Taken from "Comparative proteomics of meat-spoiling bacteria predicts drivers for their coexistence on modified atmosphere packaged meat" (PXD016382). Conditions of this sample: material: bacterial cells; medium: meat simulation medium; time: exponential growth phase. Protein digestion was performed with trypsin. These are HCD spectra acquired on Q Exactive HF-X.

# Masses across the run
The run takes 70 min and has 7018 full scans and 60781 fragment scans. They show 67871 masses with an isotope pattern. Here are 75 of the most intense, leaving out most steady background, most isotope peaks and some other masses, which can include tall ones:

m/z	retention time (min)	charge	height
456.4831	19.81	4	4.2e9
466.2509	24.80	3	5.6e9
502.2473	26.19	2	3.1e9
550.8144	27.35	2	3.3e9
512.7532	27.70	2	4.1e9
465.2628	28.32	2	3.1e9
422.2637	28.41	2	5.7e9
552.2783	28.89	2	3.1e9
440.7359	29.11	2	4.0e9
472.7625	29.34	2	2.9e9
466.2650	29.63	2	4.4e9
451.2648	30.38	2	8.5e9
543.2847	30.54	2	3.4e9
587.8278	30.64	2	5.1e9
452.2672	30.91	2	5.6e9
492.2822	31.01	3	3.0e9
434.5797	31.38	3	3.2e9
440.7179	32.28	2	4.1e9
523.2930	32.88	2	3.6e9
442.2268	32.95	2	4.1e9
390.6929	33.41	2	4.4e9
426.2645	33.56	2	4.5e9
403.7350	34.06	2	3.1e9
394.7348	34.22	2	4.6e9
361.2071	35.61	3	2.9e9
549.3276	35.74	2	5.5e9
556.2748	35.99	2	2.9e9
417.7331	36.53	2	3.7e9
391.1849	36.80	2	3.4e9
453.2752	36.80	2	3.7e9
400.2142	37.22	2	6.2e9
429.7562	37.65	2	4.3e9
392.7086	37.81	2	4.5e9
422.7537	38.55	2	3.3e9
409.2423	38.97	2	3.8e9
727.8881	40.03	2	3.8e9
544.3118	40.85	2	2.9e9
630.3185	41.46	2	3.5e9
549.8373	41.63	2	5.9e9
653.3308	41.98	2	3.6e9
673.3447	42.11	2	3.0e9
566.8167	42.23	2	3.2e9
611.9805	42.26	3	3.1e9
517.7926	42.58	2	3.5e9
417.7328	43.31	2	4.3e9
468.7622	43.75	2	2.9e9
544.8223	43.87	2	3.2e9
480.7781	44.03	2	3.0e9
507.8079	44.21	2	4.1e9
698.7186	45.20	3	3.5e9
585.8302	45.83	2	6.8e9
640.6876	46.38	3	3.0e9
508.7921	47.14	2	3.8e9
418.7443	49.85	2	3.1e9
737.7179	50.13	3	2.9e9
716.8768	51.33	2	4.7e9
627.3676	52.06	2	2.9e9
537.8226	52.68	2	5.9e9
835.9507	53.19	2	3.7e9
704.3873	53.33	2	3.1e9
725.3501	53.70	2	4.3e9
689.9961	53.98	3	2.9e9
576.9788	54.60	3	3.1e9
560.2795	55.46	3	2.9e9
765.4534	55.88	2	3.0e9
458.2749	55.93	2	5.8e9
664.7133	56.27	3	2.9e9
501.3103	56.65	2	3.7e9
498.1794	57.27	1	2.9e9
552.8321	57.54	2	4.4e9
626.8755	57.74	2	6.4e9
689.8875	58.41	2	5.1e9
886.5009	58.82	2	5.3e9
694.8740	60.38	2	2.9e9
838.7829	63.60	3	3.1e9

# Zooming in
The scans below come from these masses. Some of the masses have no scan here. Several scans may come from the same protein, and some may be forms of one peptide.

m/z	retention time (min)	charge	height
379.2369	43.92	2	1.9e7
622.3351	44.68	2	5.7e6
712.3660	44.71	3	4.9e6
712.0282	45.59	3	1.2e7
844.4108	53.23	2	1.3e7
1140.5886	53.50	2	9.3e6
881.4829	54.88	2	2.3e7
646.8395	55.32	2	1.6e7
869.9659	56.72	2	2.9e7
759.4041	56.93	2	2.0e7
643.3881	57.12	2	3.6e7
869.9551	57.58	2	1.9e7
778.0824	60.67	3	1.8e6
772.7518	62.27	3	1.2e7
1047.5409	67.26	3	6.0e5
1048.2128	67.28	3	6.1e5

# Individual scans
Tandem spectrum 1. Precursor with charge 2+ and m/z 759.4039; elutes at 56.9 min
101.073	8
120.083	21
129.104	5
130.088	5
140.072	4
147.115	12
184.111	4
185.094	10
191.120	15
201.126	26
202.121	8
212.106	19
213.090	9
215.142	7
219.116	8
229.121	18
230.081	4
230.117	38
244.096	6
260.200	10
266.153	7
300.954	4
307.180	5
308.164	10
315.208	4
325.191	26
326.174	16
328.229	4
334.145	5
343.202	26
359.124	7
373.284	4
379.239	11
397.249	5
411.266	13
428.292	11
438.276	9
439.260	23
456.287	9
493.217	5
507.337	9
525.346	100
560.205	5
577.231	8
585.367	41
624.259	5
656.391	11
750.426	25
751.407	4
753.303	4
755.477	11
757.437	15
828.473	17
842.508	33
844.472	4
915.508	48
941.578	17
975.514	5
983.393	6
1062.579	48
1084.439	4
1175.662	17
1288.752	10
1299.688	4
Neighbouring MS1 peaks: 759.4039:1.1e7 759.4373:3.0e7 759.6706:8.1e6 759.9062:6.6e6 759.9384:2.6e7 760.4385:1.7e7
Annotated peaks: imm F (120.083) | y1-H2O+ (129.104) | y1-NH3+ (130.088) | y1+ (147.115) | a2+ (191.120) | b2+ (219.116) | y2+ (260.200) | internal IPD (326.174) | b3+ (334.145) | internal DNE (359.124) | y3+ (373.284) | internal IPDI (439.260) | b5-NH3+ (560.205) | b5+ (577.231) | y5+ (585.367) | y7+ (755.477) | y8+ (842.508) | y9+ (941.578) | y12+ (1299.688)
Plausible peptides:
#1 AFDNEVSGIPDILK, 0.99
Probable co-eluting peptide: QTLLFSATMPPAIK/2 at m/z 759.43, with b2+ (230.117) | b3+ (343.202) | y4+ (428.292) | b4+ (456.287) | y5+ (525.346) | y6+ (656.391) | y7+ (757.437) | y8+ (828.473) | y9+ (915.508) | y10+ (1062.579) | y11+ (1175.662) | y12+ (1288.752)

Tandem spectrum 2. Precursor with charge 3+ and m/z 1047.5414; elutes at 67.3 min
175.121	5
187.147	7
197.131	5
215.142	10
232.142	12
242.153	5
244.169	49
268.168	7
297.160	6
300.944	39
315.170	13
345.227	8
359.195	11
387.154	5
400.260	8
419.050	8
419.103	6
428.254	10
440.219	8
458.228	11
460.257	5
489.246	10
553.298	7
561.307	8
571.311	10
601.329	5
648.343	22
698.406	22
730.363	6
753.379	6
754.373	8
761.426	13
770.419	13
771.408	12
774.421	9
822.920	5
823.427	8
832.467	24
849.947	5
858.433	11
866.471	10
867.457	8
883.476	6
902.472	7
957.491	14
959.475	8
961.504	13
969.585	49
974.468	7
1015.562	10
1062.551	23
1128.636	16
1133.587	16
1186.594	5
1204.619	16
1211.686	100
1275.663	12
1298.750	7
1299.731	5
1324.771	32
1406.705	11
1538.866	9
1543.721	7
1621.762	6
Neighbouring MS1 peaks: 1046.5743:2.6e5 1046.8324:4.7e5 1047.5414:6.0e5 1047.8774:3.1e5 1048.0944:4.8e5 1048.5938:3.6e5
Annotated peaks: y1+ (175.121) | y2+ (232.142) | internal AAAT (315.170) | y3+ (345.227) | y4+ (460.257) | y5+ (561.307) | y6+ (648.343) | y15-H2O++ (730.363) | y7+ (761.426) | b15-H2O++ (822.920) | b15-NH3++ (823.427) | y8+ (832.467) | b16++ (867.457) | b8-NH3+ (957.491) | b18-H2O++ (959.475) | y9+ (961.504) | y10+ (1062.551) | y11+ (1133.587) | y12+ (1204.619) | y13+ (1275.663) | y14+ (1406.705)
Plausible peptides:
#1 FSLIHQFTITTATNSAMAAATEALSTDLGR selected as M+1, 0.80

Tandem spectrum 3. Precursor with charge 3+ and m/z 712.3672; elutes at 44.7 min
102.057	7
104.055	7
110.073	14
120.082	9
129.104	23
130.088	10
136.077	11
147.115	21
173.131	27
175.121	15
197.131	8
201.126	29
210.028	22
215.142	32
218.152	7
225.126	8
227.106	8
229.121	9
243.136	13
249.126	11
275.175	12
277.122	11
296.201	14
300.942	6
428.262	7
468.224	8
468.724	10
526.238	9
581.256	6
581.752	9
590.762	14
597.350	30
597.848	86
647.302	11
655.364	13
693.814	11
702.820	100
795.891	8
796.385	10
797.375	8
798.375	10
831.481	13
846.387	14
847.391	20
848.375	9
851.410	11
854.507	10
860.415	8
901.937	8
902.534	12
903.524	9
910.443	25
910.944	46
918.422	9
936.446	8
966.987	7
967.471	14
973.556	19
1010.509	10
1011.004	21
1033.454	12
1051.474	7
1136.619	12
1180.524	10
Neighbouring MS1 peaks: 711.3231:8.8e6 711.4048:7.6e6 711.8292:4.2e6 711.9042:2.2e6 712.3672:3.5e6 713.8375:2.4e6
Annotated peaks: imm H (110.073) | imm Y (136.077) | a2+ (173.131) | y1+ (175.121) | b2+ (201.126) | b3-H2O+ (296.201) | y15++ (795.891) | y15++ iso1 (796.385) | y8+ (831.481) | y16-NH3++ (851.410) | b8+ (860.415) | y17-NH3++ (901.937) | y17++ (910.443) | y17++ iso1 (910.944) | y18++ (966.987) | y10+ (973.556) | y19++ (1010.509) | y19++ iso1 (1011.004) | y11+ (1136.619)
Plausible peptides:
#1 LSITQDDSHYAASNGTLALR selected as M+2, 0.85

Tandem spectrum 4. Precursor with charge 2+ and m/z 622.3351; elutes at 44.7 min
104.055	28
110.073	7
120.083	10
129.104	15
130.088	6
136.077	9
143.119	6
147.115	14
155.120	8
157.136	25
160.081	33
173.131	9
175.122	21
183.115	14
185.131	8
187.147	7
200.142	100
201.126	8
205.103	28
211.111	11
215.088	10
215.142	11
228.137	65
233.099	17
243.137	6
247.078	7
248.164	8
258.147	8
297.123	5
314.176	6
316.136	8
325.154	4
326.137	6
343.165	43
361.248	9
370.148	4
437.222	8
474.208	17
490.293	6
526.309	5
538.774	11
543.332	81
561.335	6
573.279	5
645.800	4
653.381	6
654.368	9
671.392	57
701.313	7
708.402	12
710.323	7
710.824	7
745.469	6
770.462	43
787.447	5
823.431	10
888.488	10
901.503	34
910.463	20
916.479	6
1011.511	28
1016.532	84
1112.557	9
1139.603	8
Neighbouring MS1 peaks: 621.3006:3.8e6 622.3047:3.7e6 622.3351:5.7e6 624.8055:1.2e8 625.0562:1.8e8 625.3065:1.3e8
Annotated peaks: imm M (104.055) | internal AI-CO (157.136) | y1+ (175.122) | internal AI (185.131) | a2+ (200.142) | b2-NH3+ (211.111) | b2+ (228.137) | internal DM (247.078) | b3-H2O+ (325.154) | b3-NH3+ (326.137) | b3+ (343.165) | b4+ (474.208) | y5-NH3+ (526.309) | y5+ (543.332) | b5+ (573.279) | y6-H2O+ (653.381) | y6-NH3+ (654.368) | y6+ (671.392) | y7+ (770.462) | y8+ (901.503) | y9+ (1016.532)
Plausible peptides:
#1 NLDMVQPSAIR, 0.99

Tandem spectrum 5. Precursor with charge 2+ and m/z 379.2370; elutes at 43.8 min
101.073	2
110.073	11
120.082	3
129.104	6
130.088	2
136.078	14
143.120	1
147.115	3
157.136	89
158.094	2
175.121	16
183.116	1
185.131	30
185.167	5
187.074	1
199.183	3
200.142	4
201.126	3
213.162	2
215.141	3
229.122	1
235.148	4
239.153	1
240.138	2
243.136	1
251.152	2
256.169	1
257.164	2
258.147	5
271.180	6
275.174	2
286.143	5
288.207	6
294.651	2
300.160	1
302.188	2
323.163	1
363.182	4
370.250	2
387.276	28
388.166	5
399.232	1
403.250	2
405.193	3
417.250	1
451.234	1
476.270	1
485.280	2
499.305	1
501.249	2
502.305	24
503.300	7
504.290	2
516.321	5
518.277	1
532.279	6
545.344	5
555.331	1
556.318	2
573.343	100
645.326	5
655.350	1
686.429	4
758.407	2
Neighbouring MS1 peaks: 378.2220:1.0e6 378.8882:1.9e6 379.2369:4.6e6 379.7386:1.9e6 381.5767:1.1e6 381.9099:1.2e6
Annotated peaks: a2+ (157.136) | y1-NH3+ (158.094) | y1+ (175.121) | b2+ (185.131) | internal VL-CO (185.167) | internal AD (187.074) | internal VL (213.162) | b3+ (256.169) | y2-NH3+ (271.180) | internal ADV (286.143) | y2+ (288.207) | internal LAD (300.160) | y3-NH3+ (370.250) | y3+ (387.276) | internal LADV (399.232) | y4-NH3+ (485.280) | y4+ (502.305) | y5-H2O+ (555.331) | y5-NH3+ (556.318) | y5+ (573.343) | y6+ (686.429)
Plausible peptides:
#1 ALADVLR, 0.99

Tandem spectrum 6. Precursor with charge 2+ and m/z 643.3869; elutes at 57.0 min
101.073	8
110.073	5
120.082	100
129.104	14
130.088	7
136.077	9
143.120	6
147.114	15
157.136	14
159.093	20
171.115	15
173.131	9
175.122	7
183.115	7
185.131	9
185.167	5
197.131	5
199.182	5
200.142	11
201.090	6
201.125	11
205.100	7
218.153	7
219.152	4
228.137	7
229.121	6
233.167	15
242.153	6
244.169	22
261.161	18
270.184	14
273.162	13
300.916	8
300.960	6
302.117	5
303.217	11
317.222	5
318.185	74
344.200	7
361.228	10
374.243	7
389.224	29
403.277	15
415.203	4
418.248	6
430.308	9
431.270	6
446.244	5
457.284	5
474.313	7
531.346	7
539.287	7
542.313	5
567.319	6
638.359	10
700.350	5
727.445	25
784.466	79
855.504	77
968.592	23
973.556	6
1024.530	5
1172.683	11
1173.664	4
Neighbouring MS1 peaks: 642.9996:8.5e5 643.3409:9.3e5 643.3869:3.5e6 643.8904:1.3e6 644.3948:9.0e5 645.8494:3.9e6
Annotated peaks: imm F (120.082) | y1-H2O+ (129.104) | y1-NH3+ (130.088) | a2+ (143.120) | y1+ (147.114) | internal LA-CO (157.136) | b2+ (171.115) | internal LA (185.131) | y2-H2O+ (200.142) | internal AE (201.090) | y2-NH3+ (201.125) | internal GF (205.100) | y2+ (218.153) | internal FL-CO (233.167) | internal LAG (242.153) | internal FL (261.161) | y3+ (317.222) | b3+ (318.185) | internal GFLA (389.224) | a4+ (403.277) | y4+ (430.308) | b4+ (431.270) | y7+ (727.445) | y8+ (784.466) | y9+ (855.504) | y10+ (968.592) | y12+ (1172.683)
Plausible peptides:
#1 IGFLAGPAELVAK, 0.99

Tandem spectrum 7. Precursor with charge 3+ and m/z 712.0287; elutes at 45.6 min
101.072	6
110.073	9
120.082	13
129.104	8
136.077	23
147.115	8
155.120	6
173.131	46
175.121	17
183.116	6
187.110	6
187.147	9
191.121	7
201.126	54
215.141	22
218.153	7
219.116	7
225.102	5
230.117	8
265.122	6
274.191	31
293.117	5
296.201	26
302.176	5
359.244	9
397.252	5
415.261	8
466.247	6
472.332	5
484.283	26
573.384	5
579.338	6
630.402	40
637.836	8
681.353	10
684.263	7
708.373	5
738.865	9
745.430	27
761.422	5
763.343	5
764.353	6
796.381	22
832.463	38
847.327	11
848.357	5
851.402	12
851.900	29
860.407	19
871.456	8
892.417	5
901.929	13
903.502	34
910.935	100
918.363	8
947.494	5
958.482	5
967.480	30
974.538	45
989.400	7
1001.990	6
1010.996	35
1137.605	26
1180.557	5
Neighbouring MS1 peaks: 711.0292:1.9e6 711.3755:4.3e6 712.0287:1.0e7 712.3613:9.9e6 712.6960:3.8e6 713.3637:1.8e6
Annotated peaks: imm Q (101.072) | imm H (110.073) | imm Y (136.077) | a2+ (173.131) | y1+ (175.121) | b2-H2O+ (183.116) | internal IT-CO (187.147) | b2+ (201.126) | internal IT (215.141) | internal SH (225.102) | internal TQ (230.117) | b3-H2O+ (296.201) | internal SIT (302.176) | y3+ (359.244) | b4-H2O+ (397.252) | b4+ (415.261) | y4+ (472.332) | y5+ (573.384) | y6+ (630.402) | y12++ (637.836) | y13++ (681.353) | y14++ (738.865) | y7+ (745.430) | y15++ (796.381) | y8+ (832.463) | y16-H2O++ (851.402) | y16-NH3++ (851.900) | b8+ (860.407) | y17-H2O++ (901.929) | y9+ (903.502) | y17++ (910.935) | y18-H2O++ (958.482) | y18++ (967.480) | y10+ (974.538) | y19-H2O++ (1001.990) | y19++ (1010.996) | y11+ (1137.605)
Plausible peptides:
#1 LSITQDDSHYAASN[+0.9840]GTLALR, 0.99

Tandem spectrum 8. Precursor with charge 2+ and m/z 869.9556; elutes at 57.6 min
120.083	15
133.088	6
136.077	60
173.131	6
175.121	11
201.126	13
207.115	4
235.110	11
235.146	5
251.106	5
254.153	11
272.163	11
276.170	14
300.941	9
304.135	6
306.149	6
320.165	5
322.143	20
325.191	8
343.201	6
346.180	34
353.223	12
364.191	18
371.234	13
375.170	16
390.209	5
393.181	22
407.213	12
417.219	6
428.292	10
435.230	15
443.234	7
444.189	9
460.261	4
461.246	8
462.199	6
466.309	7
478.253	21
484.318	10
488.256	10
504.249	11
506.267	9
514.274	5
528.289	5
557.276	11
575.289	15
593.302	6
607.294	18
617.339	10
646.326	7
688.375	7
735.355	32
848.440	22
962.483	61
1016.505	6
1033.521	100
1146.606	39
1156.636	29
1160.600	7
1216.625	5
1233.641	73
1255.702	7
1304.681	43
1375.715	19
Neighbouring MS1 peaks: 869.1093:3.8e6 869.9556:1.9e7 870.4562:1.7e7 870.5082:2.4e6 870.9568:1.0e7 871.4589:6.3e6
Annotated peaks: imm Y (136.077) | a2+ (173.131) | y1+ (175.121) | b2+ (201.126) | internal YA-CO (207.115) | internal YA (235.110) | internal SY (251.106) | internal ASL-H2O (254.153) | internal ASL (272.163) | y2+ (276.170) | internal AMT (304.135) | internal YAA (306.149) | internal SYA (322.143) | internal AASL (343.201) | b3-H2O+ (346.180) | b3+ (364.191) | internal SYAA (393.181) | y3+ (407.213) | b4-H2O+ (417.219) | b4+ (435.230) | y4+ (478.253) | b5-H2O+ (488.256) | b5+ (506.267) | b6-H2O+ (575.289) | b6+ (593.302) | y5+ (607.294) | b7-H2O+ (688.375) | y6+ (735.355) | y7+ (848.440) | y8+ (962.483) | y9+ (1033.521) | y10+ (1146.606) | y11+ (1233.641) | y12+ (1304.681) | y13+ (1375.715)
Plausible peptides:
#1 LSYAASLANLQEAMTR, 0.99

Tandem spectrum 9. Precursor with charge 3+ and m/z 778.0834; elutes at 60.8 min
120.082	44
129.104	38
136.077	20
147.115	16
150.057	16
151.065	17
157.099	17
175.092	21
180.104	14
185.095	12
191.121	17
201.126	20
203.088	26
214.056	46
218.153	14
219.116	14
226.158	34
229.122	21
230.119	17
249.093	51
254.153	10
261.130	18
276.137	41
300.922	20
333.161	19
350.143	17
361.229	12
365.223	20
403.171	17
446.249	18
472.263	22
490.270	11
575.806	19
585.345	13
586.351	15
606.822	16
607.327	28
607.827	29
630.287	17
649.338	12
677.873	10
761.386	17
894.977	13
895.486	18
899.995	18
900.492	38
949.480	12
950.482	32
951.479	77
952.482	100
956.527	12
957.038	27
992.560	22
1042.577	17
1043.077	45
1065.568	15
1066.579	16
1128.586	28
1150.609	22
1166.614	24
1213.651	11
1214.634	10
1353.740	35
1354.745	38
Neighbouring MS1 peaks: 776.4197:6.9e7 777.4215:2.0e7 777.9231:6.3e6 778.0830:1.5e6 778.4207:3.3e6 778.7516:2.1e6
Annotated peaks: imm F (120.082) | y1-H2O+ (129.104) | imm Y (136.077) | y1+ (147.115) | b2-CH4SO+ (185.095) | y2-NH3+ (201.126) | y2+ (218.153) | b2+ (249.093) | internal GAF (276.137) | internal GFQ (333.161) | b3+ (350.143) | y3+ (365.223) | b4-H2O+ (403.171) | internal LGFQ (446.249) | y16++ (899.995) | y16++ iso1 (900.492) | y17++ (956.527) | y19++ (1042.577) | y10+ (1128.586) | precursor++ (1166.614) | y12+ (1353.740) | y12+ iso1 (1354.745)
Plausible peptides:
#1 TM[+15.9949]TALGFQIPKPDGAFYIFAK, 0.90

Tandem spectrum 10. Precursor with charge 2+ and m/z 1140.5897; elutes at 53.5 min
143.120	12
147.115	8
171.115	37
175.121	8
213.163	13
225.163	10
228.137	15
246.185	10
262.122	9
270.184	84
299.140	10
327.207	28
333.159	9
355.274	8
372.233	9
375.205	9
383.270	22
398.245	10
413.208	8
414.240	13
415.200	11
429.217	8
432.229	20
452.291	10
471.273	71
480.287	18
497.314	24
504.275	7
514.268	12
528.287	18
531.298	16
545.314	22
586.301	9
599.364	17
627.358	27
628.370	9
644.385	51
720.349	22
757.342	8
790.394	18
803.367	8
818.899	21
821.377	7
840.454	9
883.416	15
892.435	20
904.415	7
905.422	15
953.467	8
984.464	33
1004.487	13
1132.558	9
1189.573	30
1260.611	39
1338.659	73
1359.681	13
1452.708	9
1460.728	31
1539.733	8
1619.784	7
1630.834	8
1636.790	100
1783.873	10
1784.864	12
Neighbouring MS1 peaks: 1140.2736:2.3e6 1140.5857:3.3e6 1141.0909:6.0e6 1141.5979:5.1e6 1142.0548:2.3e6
Annotated peaks: a2+ (143.120) | y1+ (147.115) | b2+ (171.115) | internal VL (213.163) | internal LN (228.137) | y2+ (246.185) | internal NF (262.122) | b3+ (270.184) | internal PSN (299.140) | internal VLN (327.207) | a4+ (355.274) | internal LNF (375.205) | b4+ (383.270) | b5-NH3+ (480.287) | b5+ (497.314) | y4+ (504.275) | b6-NH3+ (627.358) | b6+ (644.385) | y6+ (720.349) | y15++ (818.899) | y7+ (883.416) | y16++ (892.435) | y8+ (984.464) | y12+ (1338.659) | y13+ (1452.708) | y14+ (1539.733) | b16-NH3+ (1630.834) | y15+ (1636.790) | y16+ (1783.873) | y16+ iso1 (1784.864)
Plausible peptides:
#1 AVVLNFPSNPTGVTYSEEEVK, 0.99

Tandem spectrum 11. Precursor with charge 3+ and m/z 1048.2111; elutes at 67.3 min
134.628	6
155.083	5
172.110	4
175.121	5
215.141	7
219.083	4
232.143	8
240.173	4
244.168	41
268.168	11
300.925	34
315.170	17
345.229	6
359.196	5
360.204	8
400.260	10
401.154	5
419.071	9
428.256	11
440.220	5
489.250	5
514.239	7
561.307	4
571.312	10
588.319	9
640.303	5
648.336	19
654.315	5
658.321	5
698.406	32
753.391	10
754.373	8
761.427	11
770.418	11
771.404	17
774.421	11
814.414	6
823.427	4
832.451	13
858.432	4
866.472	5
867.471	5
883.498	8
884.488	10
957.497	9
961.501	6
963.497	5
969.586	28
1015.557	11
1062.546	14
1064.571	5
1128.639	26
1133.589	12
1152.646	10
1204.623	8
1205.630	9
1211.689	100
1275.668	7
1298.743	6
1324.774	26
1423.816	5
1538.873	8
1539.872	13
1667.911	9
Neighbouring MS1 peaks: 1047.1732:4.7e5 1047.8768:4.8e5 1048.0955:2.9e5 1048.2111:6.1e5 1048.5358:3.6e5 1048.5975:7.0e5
Annotated peaks: y1+ (175.121) | y2+ (232.143) | y3+ (345.229) | y5+ (561.307) | y6+ (648.336) | y7+ (761.427) | b15-NH3++ (823.427) | y8+ (832.451) | b16-H2O++ (858.432) | b16++ (867.471) | b8-NH3+ (957.497) | y9+ (961.501) | y10+ (1062.546) | y11+ (1133.589) | y12+ (1204.623) | y12+ iso1 (1205.630) | y13+ (1275.668)
Plausible peptides:
#1 FSLIHQFTITTATNSAMAAATEALSTDLGR selected as M+3, 0.70
#2 FSLIHQ[+0.9840]FTITTATNSAMAAATEALSTDLGR selected as M+2, 0.10
#3 FSLIHQFTITTATN[+0.9840]SAMAAATEALSTDLGR selected as M+2, 0.10

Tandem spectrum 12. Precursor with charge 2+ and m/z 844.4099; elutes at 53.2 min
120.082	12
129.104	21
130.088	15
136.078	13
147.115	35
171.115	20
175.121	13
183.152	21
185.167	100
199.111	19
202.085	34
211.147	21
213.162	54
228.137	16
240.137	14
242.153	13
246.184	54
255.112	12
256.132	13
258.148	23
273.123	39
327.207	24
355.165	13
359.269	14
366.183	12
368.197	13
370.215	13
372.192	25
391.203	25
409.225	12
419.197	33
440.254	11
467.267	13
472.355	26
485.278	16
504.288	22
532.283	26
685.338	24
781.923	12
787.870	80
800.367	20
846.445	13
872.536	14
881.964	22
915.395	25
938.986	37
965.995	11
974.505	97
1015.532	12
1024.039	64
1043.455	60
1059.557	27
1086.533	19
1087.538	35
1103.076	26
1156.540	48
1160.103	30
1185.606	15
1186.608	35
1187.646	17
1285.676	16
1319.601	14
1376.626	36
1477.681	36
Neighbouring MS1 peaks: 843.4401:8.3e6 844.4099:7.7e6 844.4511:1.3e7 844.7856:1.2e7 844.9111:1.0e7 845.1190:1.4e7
Annotated peaks: imm F (120.082) | imm Y (136.078) | y1+ (175.121) | a2+ (183.152) | b2+ (211.147) | internal PTG (256.132) | y3+ (409.225) | internal PTGY (419.197) | a5+ (504.288) | b5+ (532.283) | y5+ (685.338) | y13++ (787.870) | y6+ (800.367) | y7+ (915.395) | y8+ (1043.455) | y9+ (1156.540) | y10+ (1319.601) | y11+ (1376.626) | y12+ (1477.681)
Plausible peptides:
#1 IPTGYIQDDFEFSR, 0.99
Probable co-eluting peptide: VLNSAVANAENNFSLDREDLIVK/3 at m/z 844.45, with y1+ (147.115) | b2+ (213.162) | y2+ (246.184) | b3+ (327.207) | y3+ (359.269) | y4+ (472.355) | b5+ (485.278) | y7+ (872.536)

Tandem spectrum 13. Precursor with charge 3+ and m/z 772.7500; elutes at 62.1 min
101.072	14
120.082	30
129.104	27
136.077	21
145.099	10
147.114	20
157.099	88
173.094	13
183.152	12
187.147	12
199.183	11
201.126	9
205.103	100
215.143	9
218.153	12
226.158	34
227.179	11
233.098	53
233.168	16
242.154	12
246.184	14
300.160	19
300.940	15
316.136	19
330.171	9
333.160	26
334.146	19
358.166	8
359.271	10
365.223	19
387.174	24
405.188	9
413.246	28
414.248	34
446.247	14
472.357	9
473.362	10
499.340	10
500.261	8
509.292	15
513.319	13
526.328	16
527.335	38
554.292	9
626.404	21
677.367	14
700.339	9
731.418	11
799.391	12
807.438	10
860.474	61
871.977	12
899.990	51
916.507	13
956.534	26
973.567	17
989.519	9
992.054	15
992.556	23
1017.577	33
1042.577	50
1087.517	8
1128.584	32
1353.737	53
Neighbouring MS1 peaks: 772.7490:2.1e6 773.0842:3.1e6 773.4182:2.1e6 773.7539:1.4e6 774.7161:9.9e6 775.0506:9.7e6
Relative to scan 9, this peptide measures about 16.00 Da lighter. The peaks in common include scan 9's y1+, y2+, y3+, y10+, y12+, y16++, y17++ and y19++. Shifted by that mass: that scan's b2+ to 233.098, b3+ to 334.146.
Annotated peaks: imm Q (101.072) | imm F (120.082) | y1-H2O+ (129.104) | imm Y (136.077) | internal TA-CO (145.099) | y1+ (147.114) | internal TA (173.094) | y2-NH3+ (201.126) | a2+ (205.103) | y2+ (218.153) | internal PK (226.158) | b2+ (233.098) | internal QI (242.154) | b3-H2O+ (316.136) | internal GFQ (333.160) | b3+ (334.146) | y3+ (365.223) | b4-H2O+ (387.174) | b4+ (405.188) | internal LGFQ (446.247) | b5-H2O+ (500.261) | y12++ (677.367) | y16++ (899.990) | y8+ (916.507) | y17++ (956.534) | y18++ (992.054) | y18++ iso1 (992.556) | y19++ (1042.577) | y10+ (1128.584) | y12+ (1353.737)
Plausible peptides:
#1 TMTALGFQIPKPDGAFYIFAK, 0.99

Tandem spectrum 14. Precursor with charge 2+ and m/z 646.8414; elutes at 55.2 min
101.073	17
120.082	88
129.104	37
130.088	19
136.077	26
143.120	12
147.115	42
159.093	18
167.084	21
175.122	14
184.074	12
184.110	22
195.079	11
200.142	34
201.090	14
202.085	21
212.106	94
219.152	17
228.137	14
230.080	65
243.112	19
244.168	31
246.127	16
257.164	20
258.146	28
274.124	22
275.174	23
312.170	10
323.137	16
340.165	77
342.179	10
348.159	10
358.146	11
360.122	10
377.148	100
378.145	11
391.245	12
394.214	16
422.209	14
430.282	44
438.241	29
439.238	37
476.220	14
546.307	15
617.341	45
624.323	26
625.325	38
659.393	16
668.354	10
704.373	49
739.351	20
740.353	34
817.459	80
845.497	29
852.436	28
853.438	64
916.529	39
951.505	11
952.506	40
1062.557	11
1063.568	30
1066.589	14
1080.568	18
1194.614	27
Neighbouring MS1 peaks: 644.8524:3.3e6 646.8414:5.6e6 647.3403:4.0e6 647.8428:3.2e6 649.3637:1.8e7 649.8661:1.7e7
Annotated peaks: imm F (120.082) | y1-H2O+ (129.104) | y1-NH3+ (130.088) | y1+ (147.115) | a2+ (202.085) | b2+ (230.080) | internal PEM (358.146) | b3-NH3+ (360.122) | b3+ (377.148) | y3+ (391.245) | b4+ (476.220) | y5+ (617.341) | y6+ (704.373) | y7+ (817.459) | y8+ (916.529)
Plausible peptides:
#1 NDFVLSPEMLK, 0.99
Probable co-eluting peptide: EAFVSVLGNISR/2 at m/z 646.36, with y1+ (175.122) | b2+ (201.090) | b3+ (348.159) | y5+ (546.307) | y6+ (659.393) | y8+ (845.497)

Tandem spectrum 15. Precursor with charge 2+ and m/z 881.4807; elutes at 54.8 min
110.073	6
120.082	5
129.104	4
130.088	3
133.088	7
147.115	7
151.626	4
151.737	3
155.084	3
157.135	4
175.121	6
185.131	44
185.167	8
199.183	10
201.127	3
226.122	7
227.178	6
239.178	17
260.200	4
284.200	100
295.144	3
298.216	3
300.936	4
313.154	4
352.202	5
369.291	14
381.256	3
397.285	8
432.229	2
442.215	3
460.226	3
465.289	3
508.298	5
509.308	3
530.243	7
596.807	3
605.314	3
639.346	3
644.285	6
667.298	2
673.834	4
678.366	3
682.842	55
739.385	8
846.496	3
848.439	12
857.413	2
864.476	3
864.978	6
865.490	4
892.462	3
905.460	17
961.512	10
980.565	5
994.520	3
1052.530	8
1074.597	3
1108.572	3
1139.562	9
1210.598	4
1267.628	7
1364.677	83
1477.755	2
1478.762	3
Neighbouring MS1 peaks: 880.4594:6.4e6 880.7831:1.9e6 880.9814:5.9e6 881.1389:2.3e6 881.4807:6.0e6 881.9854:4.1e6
Annotated peaks: imm F (120.082) | internal PG (155.084) | a2+ (157.135) | y1+ (175.121) | b2+ (185.131) | internal PGA (226.122) | b3+ (284.200) | internal PGAS (313.154) | a4+ (369.291) | internal AVIP (381.256) | b4+ (397.285) | internal PGASF (460.226) | y4+ (508.298) | y14-H2O++ (673.834) | y14++ (682.842) | y15++ (739.385) | y8+ (848.439) | y9+ (905.460) | y10+ (1052.530) | y11+ (1139.562) | y12+ (1210.598) | y13+ (1267.628) | y14+ (1364.677) | y15+ (1477.755) | y15+ iso1 (1478.762)
Plausible peptides:
#1 LAVIPGASFGPGGEGYIR selected as M+1, 0.99

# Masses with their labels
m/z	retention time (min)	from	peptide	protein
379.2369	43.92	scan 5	ALADVLR	Aminotransferase (A0AB35G112)
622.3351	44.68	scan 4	NLDMVQPSAIR	Aminotransferase (A0AB35G112)
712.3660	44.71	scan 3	LSITQDDSHYAASNGTLALR selected as M+2	Aminotransferase (A0AB35G112)
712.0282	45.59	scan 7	LSITQDDSHYAASN[+0.9840]GTLALR	Aminotransferase (A0AB35G112)
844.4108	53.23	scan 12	IPTGYIQDDFEFSR	Aminotransferase (A0AB35G112)
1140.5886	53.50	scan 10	AVVLNFPSNPTGVTYSEEEVK	Aminotransferase (A0AB35G112)
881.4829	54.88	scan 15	LAVIPGASFGPGGEGYIR selected as M+1	Aminotransferase (A0AB35G112)
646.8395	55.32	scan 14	NDFVLSPEMLK	Aminotransferase (A0AB35G112)
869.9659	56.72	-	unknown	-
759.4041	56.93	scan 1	AFDNEVSGIPDILK	Aminotransferase (A0AB35G112)
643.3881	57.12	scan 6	IGFLAGPAELVAK	Aminotransferase (A0AB35G112)
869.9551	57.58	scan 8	LSYAASLANLQEAMTR	Aminotransferase (A0AB35G112)
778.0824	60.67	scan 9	TM[+15.9949]TALGFQIPKPDGAFYIFAK	Aminotransferase (A0AB35G112)
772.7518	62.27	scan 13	TMTALGFQIPKPDGAFYIFAK	Aminotransferase (A0AB35G112)
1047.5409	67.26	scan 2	FSLIHQFTITTATNSAMAAATEALSTDLGR selected as M+1 (uncertain)	Aminotransferase (A0AB35G112), if the peptide is right
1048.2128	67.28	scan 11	FSLIHQFTITTATNSAMAAATEALSTDLGR selected as M+3 (uncertain)	Aminotransferase (A0AB35G112)

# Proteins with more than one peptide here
- Scans 1, 3, 4, 5, 6, 7, 8, 9, 10, 11, 12, 13, 14 and 15: 12 peptides of Aminotransferase (KII88_07365, A0AB35G112). These scans cover residues 15-39, 59-78, 152-162, 174-201, 250-292, 312-346 and 354-387 of its 398 residues. Scan 2 may belong here too.